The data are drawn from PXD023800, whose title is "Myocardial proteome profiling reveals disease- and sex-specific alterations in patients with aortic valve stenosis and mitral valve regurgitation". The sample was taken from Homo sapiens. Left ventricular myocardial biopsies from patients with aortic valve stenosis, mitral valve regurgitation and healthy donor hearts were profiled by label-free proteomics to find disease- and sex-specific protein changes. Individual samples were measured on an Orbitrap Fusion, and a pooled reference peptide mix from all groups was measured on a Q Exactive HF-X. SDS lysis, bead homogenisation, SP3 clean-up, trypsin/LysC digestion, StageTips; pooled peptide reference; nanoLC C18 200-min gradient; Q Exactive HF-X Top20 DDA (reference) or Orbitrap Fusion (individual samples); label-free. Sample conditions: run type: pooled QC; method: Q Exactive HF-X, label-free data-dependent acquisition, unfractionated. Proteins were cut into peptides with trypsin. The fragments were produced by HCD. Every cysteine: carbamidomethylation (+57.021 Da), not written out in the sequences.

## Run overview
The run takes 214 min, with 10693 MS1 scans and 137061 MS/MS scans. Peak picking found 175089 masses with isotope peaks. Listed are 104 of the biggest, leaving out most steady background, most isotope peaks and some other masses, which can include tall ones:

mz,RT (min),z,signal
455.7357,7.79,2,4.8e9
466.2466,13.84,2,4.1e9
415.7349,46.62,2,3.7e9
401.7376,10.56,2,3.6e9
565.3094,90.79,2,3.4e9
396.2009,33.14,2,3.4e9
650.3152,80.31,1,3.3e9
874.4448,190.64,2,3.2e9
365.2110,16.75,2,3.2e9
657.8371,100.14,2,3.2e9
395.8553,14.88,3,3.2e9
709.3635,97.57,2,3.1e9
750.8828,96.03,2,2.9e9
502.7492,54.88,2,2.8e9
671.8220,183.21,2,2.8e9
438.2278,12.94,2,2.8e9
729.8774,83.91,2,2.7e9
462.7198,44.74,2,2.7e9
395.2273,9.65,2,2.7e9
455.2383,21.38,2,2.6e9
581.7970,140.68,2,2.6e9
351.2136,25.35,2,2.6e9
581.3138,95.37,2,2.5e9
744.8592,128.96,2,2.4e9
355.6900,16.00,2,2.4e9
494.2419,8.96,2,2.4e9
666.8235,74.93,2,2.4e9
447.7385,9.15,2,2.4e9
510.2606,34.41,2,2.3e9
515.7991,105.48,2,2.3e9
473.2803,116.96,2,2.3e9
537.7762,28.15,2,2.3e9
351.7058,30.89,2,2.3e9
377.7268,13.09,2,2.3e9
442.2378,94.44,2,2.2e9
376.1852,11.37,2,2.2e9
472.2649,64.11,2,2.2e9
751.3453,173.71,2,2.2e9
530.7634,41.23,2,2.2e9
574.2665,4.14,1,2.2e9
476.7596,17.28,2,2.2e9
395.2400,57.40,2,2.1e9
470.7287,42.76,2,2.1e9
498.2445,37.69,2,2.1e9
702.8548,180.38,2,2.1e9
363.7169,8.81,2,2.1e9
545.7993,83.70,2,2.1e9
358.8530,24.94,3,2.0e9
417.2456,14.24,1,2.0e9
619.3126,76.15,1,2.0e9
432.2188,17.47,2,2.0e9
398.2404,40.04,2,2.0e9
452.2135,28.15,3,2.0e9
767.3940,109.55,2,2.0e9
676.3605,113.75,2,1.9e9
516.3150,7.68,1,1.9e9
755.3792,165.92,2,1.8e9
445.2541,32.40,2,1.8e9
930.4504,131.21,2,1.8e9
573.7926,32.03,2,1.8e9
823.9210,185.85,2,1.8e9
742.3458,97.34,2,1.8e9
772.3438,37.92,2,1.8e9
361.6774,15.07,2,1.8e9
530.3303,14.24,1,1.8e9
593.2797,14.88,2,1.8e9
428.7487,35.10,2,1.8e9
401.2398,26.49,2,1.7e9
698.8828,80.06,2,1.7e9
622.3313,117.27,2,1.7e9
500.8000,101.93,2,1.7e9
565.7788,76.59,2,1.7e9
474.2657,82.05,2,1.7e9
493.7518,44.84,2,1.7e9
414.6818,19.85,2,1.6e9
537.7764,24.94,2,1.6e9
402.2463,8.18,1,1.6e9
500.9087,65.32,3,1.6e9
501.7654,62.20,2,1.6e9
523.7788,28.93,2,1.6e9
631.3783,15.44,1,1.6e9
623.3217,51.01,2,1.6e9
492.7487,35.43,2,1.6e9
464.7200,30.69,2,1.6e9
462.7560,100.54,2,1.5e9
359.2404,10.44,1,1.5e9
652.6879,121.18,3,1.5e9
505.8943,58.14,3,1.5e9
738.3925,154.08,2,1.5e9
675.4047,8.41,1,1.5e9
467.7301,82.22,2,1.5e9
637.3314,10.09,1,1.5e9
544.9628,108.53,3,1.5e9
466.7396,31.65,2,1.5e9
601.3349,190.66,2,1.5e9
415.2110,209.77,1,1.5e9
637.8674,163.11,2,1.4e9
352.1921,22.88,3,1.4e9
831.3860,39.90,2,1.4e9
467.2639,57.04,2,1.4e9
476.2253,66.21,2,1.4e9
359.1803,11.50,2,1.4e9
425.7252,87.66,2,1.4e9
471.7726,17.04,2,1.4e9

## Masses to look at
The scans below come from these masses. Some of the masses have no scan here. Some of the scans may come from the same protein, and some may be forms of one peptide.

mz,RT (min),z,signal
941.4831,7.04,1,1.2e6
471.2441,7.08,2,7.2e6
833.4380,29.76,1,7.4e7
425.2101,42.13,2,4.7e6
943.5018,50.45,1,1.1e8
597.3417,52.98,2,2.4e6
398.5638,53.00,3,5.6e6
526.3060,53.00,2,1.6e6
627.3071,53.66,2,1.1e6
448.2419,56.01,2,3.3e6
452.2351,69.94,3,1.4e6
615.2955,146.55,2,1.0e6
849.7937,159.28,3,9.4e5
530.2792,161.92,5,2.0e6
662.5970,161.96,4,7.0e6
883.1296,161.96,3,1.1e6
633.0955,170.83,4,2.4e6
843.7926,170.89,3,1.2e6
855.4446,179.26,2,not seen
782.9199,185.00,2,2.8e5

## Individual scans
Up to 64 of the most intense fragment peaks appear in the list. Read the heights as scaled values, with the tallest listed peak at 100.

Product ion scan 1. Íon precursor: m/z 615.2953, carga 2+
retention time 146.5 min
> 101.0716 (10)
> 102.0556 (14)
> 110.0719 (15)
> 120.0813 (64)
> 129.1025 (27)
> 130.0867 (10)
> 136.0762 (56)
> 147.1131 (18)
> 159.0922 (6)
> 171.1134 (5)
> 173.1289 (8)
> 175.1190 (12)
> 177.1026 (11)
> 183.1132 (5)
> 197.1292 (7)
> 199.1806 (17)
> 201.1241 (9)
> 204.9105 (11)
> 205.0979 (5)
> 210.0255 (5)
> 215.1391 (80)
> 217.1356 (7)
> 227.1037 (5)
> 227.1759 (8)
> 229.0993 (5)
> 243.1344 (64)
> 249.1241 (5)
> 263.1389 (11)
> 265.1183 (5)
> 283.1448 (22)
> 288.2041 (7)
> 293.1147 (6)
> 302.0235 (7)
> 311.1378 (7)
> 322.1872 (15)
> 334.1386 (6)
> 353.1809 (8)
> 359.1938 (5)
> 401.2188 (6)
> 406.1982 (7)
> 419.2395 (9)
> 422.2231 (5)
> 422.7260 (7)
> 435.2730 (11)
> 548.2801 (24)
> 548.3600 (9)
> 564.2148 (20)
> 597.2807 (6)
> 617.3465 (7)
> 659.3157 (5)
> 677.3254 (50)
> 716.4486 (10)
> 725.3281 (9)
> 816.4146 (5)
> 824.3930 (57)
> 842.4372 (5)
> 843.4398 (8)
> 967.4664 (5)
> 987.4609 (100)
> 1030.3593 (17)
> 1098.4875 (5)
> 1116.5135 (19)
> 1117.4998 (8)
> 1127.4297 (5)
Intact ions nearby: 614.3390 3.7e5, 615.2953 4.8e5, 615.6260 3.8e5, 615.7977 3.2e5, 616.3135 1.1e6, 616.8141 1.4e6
Top hit: LEYFEERPF, 0.99
Peak identities: 263.1389 -> y2, 419.2395 -> y3, 548.2801 -> y4, 677.3254 -> y5, 824.3930 -> y6, 987.4609 -> y7, 1116.5135 -> y8, 243.1344 -> b2, 406.1982 -> b3, 967.4664 -> b7, 659.3157 -> y5-H2O, 1098.4875 -> y8-H2O, 215.1391 -> a2, 265.1183 -> internal-EY-CO, 283.1448 -> internal-YF-CO, 293.1147 -> internal-EY, 311.1378 -> internal-YF, 102.0556 -> E immonium, 120.0813 -> F immonium, 136.0762 -> Y immonium

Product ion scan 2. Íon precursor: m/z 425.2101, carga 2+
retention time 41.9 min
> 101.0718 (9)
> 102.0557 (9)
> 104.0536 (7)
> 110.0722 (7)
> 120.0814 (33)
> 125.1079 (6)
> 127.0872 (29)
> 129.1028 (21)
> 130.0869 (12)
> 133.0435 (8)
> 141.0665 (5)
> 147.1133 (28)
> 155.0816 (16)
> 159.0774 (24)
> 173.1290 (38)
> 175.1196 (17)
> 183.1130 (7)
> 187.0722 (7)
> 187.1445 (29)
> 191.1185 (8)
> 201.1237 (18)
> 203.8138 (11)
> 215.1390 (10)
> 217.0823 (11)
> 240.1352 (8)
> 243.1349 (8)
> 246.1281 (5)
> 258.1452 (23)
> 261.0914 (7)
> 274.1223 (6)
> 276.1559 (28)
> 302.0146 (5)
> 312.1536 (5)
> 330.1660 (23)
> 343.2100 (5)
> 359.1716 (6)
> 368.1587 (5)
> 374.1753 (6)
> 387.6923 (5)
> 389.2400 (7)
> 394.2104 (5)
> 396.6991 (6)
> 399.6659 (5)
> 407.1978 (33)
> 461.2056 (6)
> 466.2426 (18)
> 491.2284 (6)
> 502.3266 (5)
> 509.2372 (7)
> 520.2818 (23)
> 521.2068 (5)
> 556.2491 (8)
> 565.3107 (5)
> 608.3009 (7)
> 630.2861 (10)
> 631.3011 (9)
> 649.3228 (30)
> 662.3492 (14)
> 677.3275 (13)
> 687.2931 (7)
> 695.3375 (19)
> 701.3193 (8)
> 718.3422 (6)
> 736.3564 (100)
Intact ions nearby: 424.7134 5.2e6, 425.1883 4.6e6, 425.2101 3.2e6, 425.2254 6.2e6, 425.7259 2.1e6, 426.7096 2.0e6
Top hit: GPSVDW(+3.99)GK, 0.90
Peak identities: 147.1133 -> y1, 394.2104 -> y3, 509.2372 -> y4, 608.3009 -> y5, 695.3375 -> y6, 396.6991 -> y7 2+, 155.0816 -> b2, 129.1028 -> y1-H2O, 130.0869 -> y1-NH3, 491.2284 -> y4-H2O, 677.3275 -> y6-H2O, 387.6923 -> y7-H2O 2+, 127.0872 -> a2

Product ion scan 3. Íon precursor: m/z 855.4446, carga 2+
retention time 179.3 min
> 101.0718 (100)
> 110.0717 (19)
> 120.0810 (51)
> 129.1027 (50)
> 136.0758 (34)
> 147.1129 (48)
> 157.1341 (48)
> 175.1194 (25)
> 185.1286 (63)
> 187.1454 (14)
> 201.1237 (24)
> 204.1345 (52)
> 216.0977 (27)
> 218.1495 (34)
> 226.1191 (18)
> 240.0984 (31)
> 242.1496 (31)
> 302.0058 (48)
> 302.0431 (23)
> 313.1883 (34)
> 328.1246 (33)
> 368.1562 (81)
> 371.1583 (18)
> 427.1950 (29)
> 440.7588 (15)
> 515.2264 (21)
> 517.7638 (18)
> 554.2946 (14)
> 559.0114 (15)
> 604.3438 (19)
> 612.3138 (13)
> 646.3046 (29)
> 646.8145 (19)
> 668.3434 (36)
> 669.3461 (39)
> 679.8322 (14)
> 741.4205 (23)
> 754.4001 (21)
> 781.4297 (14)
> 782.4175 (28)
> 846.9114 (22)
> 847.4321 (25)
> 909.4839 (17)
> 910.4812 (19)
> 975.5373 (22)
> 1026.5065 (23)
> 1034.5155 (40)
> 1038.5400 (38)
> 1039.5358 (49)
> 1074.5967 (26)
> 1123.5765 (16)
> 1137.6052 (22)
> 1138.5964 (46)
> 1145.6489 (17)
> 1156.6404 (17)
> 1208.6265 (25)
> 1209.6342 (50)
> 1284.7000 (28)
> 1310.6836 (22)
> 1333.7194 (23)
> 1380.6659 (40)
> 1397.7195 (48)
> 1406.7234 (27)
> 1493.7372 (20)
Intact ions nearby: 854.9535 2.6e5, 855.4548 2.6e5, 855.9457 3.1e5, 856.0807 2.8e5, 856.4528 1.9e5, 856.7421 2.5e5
Top hit: ALQSTAVEQ(+0.98)IGM(+15.99)FLGK, 0.40
Peak identities: 147.1129 -> y1, 204.1345 -> y2, 668.3434 -> y6, 781.4297 -> y7, 910.4812 -> y8, 1138.5964 -> y10, 1209.6342 -> y11, 1310.6836 -> y12, 1397.7195 -> y13, 185.1286 -> b2, 313.1883 -> b3, 129.1027 -> y1-H2O, 604.3438 -> y6-CH4SO, 1380.6659 -> y13-NH3, 554.2946 -> b6-H2O, 782.4175 -> b8-H2O, 157.1341 -> a2, 101.0718 -> Q immonium, 120.0810 -> F immonium

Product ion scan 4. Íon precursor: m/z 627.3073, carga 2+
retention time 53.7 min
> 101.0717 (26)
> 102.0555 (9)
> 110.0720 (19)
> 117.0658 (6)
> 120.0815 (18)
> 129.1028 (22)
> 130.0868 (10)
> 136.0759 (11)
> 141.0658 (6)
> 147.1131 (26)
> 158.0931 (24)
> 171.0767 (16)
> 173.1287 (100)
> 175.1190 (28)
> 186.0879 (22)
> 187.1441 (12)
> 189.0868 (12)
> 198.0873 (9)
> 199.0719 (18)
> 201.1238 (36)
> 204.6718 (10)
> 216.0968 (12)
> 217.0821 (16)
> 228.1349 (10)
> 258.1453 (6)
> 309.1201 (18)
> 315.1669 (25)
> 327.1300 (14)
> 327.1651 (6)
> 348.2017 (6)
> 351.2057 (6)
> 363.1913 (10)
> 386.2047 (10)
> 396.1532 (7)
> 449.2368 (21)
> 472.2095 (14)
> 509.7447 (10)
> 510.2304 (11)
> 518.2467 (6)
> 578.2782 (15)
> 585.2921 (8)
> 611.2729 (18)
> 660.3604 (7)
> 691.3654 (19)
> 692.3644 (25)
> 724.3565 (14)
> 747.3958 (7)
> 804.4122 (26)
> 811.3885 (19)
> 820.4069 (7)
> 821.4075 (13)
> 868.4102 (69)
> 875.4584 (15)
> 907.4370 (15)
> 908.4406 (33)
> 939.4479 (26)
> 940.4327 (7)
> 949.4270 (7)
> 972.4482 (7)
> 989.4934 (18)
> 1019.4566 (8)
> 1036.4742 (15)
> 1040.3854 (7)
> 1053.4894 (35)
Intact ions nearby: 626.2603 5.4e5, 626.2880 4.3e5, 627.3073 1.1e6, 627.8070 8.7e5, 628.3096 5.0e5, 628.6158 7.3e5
Top hit: SLNAGSLTM(+15.99)SEK, 0.99
Peak identities: 147.1131 -> y1, 363.1913 -> y3, 611.2729 -> y5, 724.3565 -> y6, 811.3885 -> y7, 868.4102 -> y8, 939.4479 -> y9, 1053.4894 -> y10, 201.1238 -> b2, 315.1669 -> b3, 386.2047 -> b4, 129.1028 -> y1-H2O, 130.0868 -> y1-NH3, 258.1453 -> y2-H2O, 660.3604 -> y6-CH4SO, 804.4122 -> y8-CH4SO, 989.4934 -> y10-CH4SO, 518.2467 -> y10-H2O 2+, 173.1287 -> a2, 158.0931 -> internal-NA-CO, 186.0879 -> internal-NA, 189.0868 -> internal-SE-CO, 198.0873 -> internal-AGS-H2O, 199.0719 -> internal-SE-H2O, 216.0968 -> internal-AGS, 217.0821 -> internal-SE, 228.1349 -> internal-LN, 102.0555 -> E immonium

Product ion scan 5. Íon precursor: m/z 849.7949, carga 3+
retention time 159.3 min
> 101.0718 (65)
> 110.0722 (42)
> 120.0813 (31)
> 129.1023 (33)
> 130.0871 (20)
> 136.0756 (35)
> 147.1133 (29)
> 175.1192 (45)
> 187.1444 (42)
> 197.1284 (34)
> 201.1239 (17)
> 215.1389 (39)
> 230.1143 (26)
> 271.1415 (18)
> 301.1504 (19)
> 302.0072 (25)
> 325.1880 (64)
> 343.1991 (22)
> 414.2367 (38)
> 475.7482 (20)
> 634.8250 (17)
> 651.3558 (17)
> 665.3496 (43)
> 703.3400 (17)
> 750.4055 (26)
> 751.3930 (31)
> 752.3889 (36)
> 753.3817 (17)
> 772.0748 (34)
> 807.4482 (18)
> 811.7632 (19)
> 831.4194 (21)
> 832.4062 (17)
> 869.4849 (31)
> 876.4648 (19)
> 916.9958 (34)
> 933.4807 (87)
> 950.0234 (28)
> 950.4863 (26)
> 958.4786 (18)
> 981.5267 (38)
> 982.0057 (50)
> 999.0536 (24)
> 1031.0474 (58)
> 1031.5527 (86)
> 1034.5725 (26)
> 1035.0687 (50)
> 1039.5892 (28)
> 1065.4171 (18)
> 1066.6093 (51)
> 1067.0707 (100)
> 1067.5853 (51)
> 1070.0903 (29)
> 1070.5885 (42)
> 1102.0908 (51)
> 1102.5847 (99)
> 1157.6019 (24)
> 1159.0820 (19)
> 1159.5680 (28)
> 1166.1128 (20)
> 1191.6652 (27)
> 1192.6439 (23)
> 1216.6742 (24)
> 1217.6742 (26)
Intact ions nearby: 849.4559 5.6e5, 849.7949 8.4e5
Top hit: LTQAAVETHLQHLGIGGELIM(+15.99)AAR at M+2, 0.99
Peak identities: 175.1192 -> y1, 876.4648 -> y8, 933.4807 -> y9, 1216.6742 -> y12, 916.9958 -> y17 2+, 981.5267 -> y18 2+, 1031.0474 -> y19 2+, 1102.0908 -> y21 2+, 1166.1128 -> y22 2+, 215.1389 -> b2, 343.1991 -> b3, 414.2367 -> b4, 1192.6439 -> b11, 665.3496 -> b12 2+, 750.4055 -> b14 2+, 869.4849 -> y9-CH4SO, 1039.5892 -> y11-CH4SO, 999.0536 -> y19-CH4SO 2+, 1070.0903 -> y21-CH4SO 2+, 1157.6019 -> y22-NH3 2+, 197.1284 -> b2-H2O, 325.1880 -> b3-H2O, 187.1444 -> a2, 271.1415 -> internal-QAA, 301.1504 -> internal-TQA, 101.0718 -> Q immonium, 110.0722 -> H immonium, 1031.5527 -> y19 2+ 13C, 1070.5885 -> y21-CH4SO 2+ 13C, 1102.5847 -> y21 2+ 13C, 1217.6742 -> y12 13C

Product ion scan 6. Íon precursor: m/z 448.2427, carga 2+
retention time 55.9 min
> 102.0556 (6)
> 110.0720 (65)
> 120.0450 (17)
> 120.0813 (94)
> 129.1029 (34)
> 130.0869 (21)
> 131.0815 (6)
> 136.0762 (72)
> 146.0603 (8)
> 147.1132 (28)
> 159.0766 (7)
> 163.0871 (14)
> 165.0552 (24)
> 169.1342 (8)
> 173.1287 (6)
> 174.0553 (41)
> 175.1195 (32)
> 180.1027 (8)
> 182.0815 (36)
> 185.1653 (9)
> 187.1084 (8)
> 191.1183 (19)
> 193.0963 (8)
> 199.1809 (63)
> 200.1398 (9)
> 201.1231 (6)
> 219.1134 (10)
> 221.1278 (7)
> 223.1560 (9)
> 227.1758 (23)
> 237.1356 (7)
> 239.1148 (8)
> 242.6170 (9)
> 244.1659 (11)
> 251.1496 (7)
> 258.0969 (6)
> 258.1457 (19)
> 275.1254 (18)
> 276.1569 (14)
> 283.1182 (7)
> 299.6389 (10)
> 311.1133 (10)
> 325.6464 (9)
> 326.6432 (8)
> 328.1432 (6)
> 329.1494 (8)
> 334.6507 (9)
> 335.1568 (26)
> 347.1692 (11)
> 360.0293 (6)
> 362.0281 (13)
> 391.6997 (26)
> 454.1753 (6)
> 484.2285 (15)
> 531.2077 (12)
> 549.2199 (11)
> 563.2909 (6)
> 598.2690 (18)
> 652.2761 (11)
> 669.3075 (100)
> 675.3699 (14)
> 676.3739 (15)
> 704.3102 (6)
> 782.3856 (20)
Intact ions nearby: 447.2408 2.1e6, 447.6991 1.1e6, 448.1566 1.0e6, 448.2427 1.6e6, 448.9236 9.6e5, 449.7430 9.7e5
Top hit: IIANHGDR, 0.99
Peak identities: 175.1195 -> y1, 347.1692 -> y3, 484.2285 -> y4, 242.6170 -> y4 2+, 598.2690 -> y5, 299.6389 -> y5 2+, 669.3075 -> y6, 335.1568 -> y6 2+, 782.3856 -> y7, 391.6997 -> y7 2+, 227.1758 -> b2, 652.2761 -> y6-NH3, 326.6432 -> y6-NH3 2+, 199.1809 -> a2, 110.0720 -> H immonium

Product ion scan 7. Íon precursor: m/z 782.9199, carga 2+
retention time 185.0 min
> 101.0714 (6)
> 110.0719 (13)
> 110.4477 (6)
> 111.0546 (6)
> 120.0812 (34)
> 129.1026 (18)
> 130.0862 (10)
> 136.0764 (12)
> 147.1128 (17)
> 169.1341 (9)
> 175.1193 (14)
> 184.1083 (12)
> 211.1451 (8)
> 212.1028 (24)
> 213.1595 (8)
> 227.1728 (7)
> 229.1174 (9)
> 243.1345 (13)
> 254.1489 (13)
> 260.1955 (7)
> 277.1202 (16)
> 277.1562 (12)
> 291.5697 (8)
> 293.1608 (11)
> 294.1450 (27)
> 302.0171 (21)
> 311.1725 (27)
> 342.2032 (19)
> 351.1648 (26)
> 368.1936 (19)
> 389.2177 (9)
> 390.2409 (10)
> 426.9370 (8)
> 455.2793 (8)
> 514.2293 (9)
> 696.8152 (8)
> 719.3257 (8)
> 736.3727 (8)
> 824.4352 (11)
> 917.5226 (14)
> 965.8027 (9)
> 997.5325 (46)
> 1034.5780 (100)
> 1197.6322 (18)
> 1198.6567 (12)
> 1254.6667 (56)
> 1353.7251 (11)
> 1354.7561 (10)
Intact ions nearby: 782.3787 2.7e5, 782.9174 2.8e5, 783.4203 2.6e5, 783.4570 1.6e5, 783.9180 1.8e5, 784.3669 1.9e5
Top hit: NPVGYPLAW(+3.99)QFLR, 0.85
Peak identities: 175.1193 -> y1, 824.4352 -> y6, 1034.5780 -> y8, 1197.6322 -> y9, 1254.6667 -> y10, 1353.7251 -> y11, 212.1028 -> b2, 311.1725 -> b3, 368.1936 -> b4, 736.3727 -> y5-NH3, 293.1608 -> b3-H2O, 294.1450 -> b3-NH3, 351.1648 -> b4-NH3, 514.2293 -> b5-NH3, 184.1083 -> a2, 211.1451 -> internal-PL, 254.1489 -> internal-PVG, 389.2177 -> internal-QFL, 101.0714 -> Q immonium, 120.0812 -> F immonium, 136.0764 -> Y immonium

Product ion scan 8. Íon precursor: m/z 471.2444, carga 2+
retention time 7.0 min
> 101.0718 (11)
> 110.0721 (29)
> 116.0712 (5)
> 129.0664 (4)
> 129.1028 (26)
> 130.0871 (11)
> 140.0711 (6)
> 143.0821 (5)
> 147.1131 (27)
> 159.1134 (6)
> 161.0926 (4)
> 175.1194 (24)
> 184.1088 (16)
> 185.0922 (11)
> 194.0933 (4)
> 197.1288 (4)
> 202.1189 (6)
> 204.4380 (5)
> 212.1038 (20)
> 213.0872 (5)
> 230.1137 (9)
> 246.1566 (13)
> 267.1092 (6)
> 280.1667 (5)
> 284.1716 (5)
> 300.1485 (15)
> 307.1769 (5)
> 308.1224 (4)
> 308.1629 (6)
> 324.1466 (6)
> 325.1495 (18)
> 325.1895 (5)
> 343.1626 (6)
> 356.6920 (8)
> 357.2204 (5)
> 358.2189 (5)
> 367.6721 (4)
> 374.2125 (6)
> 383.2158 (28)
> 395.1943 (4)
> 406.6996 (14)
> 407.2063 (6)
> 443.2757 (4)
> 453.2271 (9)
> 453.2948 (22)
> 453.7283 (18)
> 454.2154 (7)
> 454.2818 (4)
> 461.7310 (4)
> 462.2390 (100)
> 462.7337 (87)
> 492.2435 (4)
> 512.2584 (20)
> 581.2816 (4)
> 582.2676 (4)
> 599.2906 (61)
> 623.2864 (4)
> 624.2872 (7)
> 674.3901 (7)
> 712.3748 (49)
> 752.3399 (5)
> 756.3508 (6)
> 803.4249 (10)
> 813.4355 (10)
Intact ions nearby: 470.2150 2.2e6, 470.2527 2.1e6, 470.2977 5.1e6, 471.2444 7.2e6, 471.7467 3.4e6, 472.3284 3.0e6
Top hit: QTLSEHAR, 0.99
Peak identities: 175.1194 -> y1, 246.1566 -> y2, 383.2158 -> y3, 512.2584 -> y4, 599.2906 -> y5, 300.1485 -> y5 2+, 712.3748 -> y6, 356.6920 -> y6 2+, 230.1137 -> b2, 581.2816 -> y5-H2O, 582.2676 -> y5-NH3, 212.1038 -> b2-H2O, 213.0872 -> b2-NH3, 325.1895 -> b3-H2O, 101.0718 -> a1, 202.1189 -> a2, 462.2390 -> parent-H2O 2+, 462.7337 -> parent-NH3 2+, 267.1092 -> internal-EH, 110.0721 -> H immonium

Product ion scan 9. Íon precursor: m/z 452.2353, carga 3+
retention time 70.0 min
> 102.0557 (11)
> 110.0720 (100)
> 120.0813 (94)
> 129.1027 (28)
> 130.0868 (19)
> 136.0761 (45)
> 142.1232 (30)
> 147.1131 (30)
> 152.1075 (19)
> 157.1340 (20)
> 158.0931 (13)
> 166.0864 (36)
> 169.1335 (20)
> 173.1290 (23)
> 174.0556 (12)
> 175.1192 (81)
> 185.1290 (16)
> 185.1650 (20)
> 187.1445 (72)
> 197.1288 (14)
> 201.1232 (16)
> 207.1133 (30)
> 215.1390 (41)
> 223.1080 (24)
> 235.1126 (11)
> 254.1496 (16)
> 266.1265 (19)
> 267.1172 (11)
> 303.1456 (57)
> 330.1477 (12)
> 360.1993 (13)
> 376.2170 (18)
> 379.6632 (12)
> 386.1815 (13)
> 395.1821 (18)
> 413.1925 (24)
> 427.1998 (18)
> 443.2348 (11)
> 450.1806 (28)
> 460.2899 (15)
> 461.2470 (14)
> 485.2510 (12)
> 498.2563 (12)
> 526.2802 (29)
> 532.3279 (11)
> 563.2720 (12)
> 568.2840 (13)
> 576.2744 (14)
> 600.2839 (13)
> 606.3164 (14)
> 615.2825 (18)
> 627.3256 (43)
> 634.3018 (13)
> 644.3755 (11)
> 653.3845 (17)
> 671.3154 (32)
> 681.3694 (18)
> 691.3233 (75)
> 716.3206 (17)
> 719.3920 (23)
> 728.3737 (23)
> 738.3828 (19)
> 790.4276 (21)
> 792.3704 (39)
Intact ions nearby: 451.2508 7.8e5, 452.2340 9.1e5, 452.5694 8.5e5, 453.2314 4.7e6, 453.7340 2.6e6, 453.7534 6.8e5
Top hit: HQFLLTGD(-18.01)TQGR, 0.40; or HQFLLT(-18.01)GDTQGR, 0.30
The peaks do not settle the modification site.
Peak identities for the leading candidate: 175.1192 -> y1, 360.1993 -> y3, 461.2470 -> y4, 615.2825 -> y6, 716.3206 -> y7, 266.1265 -> b2, 413.1925 -> b3, 526.2802 -> b4, 498.2563 -> b9 2+, 158.0931 -> y1-NH3, 443.2348 -> y4-H2O, 395.1821 -> b3-H2O, 110.0720 -> H immonium, 120.0813 -> F immonium

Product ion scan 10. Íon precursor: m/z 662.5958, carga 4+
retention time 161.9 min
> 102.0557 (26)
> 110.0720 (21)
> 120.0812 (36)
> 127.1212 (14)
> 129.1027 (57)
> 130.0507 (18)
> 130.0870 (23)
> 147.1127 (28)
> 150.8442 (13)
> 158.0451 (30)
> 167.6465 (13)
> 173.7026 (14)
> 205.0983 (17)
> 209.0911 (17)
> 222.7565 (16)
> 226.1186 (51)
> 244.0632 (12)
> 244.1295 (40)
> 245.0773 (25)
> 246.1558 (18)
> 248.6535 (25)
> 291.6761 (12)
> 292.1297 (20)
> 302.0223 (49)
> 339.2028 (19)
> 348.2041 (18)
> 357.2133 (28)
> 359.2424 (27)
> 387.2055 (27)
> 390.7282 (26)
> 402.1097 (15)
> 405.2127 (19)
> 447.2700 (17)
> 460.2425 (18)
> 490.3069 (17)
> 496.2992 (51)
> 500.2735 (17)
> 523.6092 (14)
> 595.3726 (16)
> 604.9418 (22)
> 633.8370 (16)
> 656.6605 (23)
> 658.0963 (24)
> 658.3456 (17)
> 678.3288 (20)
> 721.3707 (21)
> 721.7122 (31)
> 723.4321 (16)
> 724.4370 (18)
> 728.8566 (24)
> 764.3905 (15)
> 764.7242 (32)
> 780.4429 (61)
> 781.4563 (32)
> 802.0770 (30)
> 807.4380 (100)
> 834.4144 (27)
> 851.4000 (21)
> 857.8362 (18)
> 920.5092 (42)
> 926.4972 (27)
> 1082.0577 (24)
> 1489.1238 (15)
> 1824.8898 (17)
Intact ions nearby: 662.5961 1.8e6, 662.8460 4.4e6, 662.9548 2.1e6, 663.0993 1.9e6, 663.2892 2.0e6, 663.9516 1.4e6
Top hit: DKLEYFEERPFAAASIGQVHLAR, 0.99
Peak identities: 246.1558 -> y2, 359.2424 -> y3, 496.2992 -> y4, 248.6535 -> y4 2+, 595.3726 -> y5, 723.4321 -> y6, 780.4429 -> y7, 390.7282 -> y7 2+, 447.2700 -> y8 2+, 926.4972 -> y17 2+, 721.3707 -> y19 3+, 764.3905 -> y20 3+, 802.0770 -> y21 3+, 633.8370 -> y22 4+, 244.1295 -> b2, 357.2133 -> b3, 834.4144 -> b14 2+, 226.1186 -> b2-H2O, 339.2028 -> b3-H2O, 658.0963 -> parent-H2O 4+, 658.3456 -> parent-NH3 4+, 387.2055 -> internal-PFAA, 102.0557 -> E immonium, 110.0720 -> H immonium, 120.0812 -> F immonium, 764.7242 -> y20 3+ 13C

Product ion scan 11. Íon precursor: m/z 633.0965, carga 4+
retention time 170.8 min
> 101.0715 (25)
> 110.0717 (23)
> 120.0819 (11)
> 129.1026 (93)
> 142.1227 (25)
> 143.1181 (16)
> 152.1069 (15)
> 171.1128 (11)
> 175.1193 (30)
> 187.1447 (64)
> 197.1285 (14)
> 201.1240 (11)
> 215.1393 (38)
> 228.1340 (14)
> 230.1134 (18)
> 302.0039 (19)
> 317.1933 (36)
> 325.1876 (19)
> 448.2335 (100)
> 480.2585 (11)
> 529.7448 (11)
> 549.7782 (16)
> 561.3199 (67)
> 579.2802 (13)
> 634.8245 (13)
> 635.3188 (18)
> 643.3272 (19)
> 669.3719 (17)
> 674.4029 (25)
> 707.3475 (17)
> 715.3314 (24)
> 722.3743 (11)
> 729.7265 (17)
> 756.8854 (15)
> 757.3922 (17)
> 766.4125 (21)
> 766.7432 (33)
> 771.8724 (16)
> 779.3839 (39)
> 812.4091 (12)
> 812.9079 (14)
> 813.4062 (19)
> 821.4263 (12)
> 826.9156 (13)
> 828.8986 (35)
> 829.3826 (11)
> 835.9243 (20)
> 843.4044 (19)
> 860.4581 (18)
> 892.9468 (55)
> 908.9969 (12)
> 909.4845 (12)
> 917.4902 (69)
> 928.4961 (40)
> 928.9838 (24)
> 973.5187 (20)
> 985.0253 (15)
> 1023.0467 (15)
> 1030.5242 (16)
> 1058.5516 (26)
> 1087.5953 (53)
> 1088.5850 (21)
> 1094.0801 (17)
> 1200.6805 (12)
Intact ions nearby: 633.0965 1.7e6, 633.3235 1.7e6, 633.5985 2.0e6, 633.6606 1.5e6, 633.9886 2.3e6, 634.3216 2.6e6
Top hit: LTQAAVETHLQHLGIGGELIMAAR, 0.99
Peak identities: 175.1193 -> y1, 317.1933 -> y3, 448.2335 -> y4, 561.3199 -> y5, 674.4029 -> y6, 860.4581 -> y8, 917.4902 -> y9, 1087.5953 -> y11, 1200.6805 -> y12, 669.3719 -> y13 2+, 908.9969 -> y17 2+, 973.5187 -> y18 2+, 1023.0467 -> y19 2+, 1094.0801 -> y21 2+, 729.7265 -> y21 3+, 215.1393 -> b2, 928.4961 -> b18 2+, 985.0253 -> b19 2+, 197.1285 -> b2-H2O, 325.1876 -> b3-H2O, 187.1447 -> a2, 143.1181 -> internal-AV-CO, 171.1128 -> internal-AV, 228.1340 -> internal-GIG, 230.1134 -> internal-TQ, 480.2585 -> internal-THLQ, 101.0715 -> Q immonium, 110.0717 -> H immonium

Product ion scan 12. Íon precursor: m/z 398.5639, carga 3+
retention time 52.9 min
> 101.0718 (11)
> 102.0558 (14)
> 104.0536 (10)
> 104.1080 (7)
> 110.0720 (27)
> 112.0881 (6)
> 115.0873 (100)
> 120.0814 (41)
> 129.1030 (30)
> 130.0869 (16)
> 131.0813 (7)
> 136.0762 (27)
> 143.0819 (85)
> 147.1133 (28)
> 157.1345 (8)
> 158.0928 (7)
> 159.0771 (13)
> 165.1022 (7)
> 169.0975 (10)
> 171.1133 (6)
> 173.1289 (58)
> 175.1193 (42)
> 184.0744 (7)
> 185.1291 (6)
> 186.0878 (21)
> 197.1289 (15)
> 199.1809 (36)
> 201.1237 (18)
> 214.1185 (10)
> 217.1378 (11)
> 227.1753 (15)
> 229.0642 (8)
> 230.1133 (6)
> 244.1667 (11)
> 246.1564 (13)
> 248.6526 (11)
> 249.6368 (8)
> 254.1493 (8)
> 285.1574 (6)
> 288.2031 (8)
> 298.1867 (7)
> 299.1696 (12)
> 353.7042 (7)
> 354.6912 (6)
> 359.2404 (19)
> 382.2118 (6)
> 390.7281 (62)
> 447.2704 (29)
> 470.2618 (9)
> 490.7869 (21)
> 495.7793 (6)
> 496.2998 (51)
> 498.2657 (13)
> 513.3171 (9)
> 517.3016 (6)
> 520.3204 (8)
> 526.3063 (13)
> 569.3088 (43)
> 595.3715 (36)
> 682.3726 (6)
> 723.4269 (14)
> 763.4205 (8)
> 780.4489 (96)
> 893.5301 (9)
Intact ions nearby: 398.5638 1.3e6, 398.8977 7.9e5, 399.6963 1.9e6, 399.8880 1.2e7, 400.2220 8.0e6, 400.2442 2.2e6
Against scan 10, this peptide measures about 1453.68 Da lighter. Shared peaks include scan 10's y3, y4, y4 2+, y5, y6, y7, y7 2+ and y8 2+.
Top hit: AAASIGQVHLAR, 0.99
Peak identities: 175.1193 -> y1, 246.1564 -> y2, 359.2404 -> y3, 496.2998 -> y4, 248.6526 -> y4 2+, 595.3715 -> y5, 298.1867 -> y5 2+, 723.4269 -> y6, 780.4489 -> y7, 390.7281 -> y7 2+, 893.5301 -> y8, 447.2704 -> y8 2+, 490.7869 -> y9 2+, 526.3063 -> y10 2+, 143.0819 -> b2, 214.1185 -> b3, 158.0928 -> y1-NH3, 353.7042 -> y6-NH3 2+, 763.4205 -> y7-NH3, 382.2118 -> y7-NH3 2+, 517.3016 -> y10-H2O 2+, 115.0873 -> a2, 131.0813 -> internal-AS-CO, 157.1345 -> internal-LA-CO, 159.0771 -> internal-AS, 171.1133 -> internal-IG, 173.1289 -> internal-SI-CO, 185.1291 -> internal-LA, 186.0878 -> internal-GQ, 201.1237 -> internal-SI, 230.1133 -> internal-AAS, 285.1574 -> internal-GQV, 299.1696 -> internal-IGQ, 101.0718 -> Q immonium, 110.0720 -> H immonium, 112.0881 -> R-NH3 immonium

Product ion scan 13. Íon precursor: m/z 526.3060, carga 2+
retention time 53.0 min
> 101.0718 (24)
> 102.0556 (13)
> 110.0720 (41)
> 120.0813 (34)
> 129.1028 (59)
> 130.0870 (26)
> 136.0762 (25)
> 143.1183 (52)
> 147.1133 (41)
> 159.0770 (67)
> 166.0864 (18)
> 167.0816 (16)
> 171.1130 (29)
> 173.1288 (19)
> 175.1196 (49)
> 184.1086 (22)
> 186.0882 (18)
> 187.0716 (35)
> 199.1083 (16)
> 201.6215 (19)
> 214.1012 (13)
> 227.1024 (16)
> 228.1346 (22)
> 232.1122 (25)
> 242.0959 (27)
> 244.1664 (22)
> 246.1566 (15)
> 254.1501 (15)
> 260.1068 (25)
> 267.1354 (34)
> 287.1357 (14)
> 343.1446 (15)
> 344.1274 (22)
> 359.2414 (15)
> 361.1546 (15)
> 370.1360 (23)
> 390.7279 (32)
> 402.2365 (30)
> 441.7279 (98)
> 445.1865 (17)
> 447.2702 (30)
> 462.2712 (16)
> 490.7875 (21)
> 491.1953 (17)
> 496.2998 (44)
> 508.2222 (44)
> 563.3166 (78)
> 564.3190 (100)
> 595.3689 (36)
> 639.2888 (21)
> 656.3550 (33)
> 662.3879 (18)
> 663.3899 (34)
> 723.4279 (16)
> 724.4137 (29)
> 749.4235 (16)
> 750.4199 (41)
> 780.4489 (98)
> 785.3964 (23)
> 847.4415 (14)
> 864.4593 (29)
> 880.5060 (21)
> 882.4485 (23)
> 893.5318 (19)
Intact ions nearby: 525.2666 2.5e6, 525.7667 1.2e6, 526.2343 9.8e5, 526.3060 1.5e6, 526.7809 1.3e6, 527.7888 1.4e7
Relative to scan 12, this peptide measures about 142.07 Da lighter. The two peak together, so the shorter may have broken off the longer in the ion source. Recurring here: that scan's y4, y5, y6, y7, y7 2+, y8, y8 2+ and y9 2+.
Top hit: ASIGQVHLAR, 0.99
Peak identities: 175.1196 -> y1, 246.1566 -> y2, 359.2414 -> y3, 496.2998 -> y4, 595.3689 -> y5, 723.4279 -> y6, 780.4489 -> y7, 390.7279 -> y7 2+, 893.5318 -> y8, 447.2702 -> y8 2+, 490.7875 -> y9 2+, 159.0770 -> b2, 254.1501 -> b3-H2O, 244.1664 -> a3, 101.0718 -> Q immonium, 110.0720 -> H immonium

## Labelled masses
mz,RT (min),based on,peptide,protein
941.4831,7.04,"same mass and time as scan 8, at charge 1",QTLSEHAR,COQ8A
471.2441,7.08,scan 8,QTLSEHAR,COQ8A
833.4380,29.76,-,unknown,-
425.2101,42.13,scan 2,GPSVDW(+3.99)GK,UGP2
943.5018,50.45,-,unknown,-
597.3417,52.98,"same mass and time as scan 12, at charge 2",AAASIGQVHLAR,COQ8A
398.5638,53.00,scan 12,AAASIGQVHLAR,COQ8A
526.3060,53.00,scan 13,ASIGQVHLAR,COQ8A
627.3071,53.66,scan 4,SLNAGSLTM(+15.99)SEK,UGP2
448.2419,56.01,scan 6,IIANHGDR,UGP2
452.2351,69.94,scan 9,HQFLLTGD(-18.01)TQGR (only a guess),"A1BG, if the peptide is right"
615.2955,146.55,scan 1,LEYFEERPF,COQ8A
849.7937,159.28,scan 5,LTQAAVETHLQHLGIGGELIM(+15.99)AAR at M+2,COQ8A
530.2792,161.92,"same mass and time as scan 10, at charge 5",DKLEYFEERPFAAASIGQVHLAR,COQ8A
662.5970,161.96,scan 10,DKLEYFEERPFAAASIGQVHLAR,COQ8A
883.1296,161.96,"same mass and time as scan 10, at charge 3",DKLEYFEERPFAAASIGQVHLAR,COQ8A
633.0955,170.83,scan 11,LTQAAVETHLQHLGIGGELIMAAR,COQ8A
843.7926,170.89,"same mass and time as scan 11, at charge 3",LTQAAVETHLQHLGIGGELIMAAR,COQ8A
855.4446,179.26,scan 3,ALQSTAVEQ(+0.98)IGM(+15.99)FLGK (only a guess),"COQ8A, if the peptide is right"
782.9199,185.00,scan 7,NPVGYPLAW(+3.99)QFLR,ERAP1

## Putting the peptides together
- Scans 1, 5, 8, 10, 11, 12 and 13: 6 peptides of Atypical kinase COQ8A, mitochondrial (COQ8A, Q8NI60). These scans cover residues 18-41, 195-202 and 326-348 of its 647 residues. Scan 3 may belong here too.
- Scans 2, 4 and 6: 3 peptides of UTP--glucose-1-phosphate uridylyltransferase (UGP2, Q16851). These scans cover residues 70-77, 410-421 and 478-485 of its 508 residues.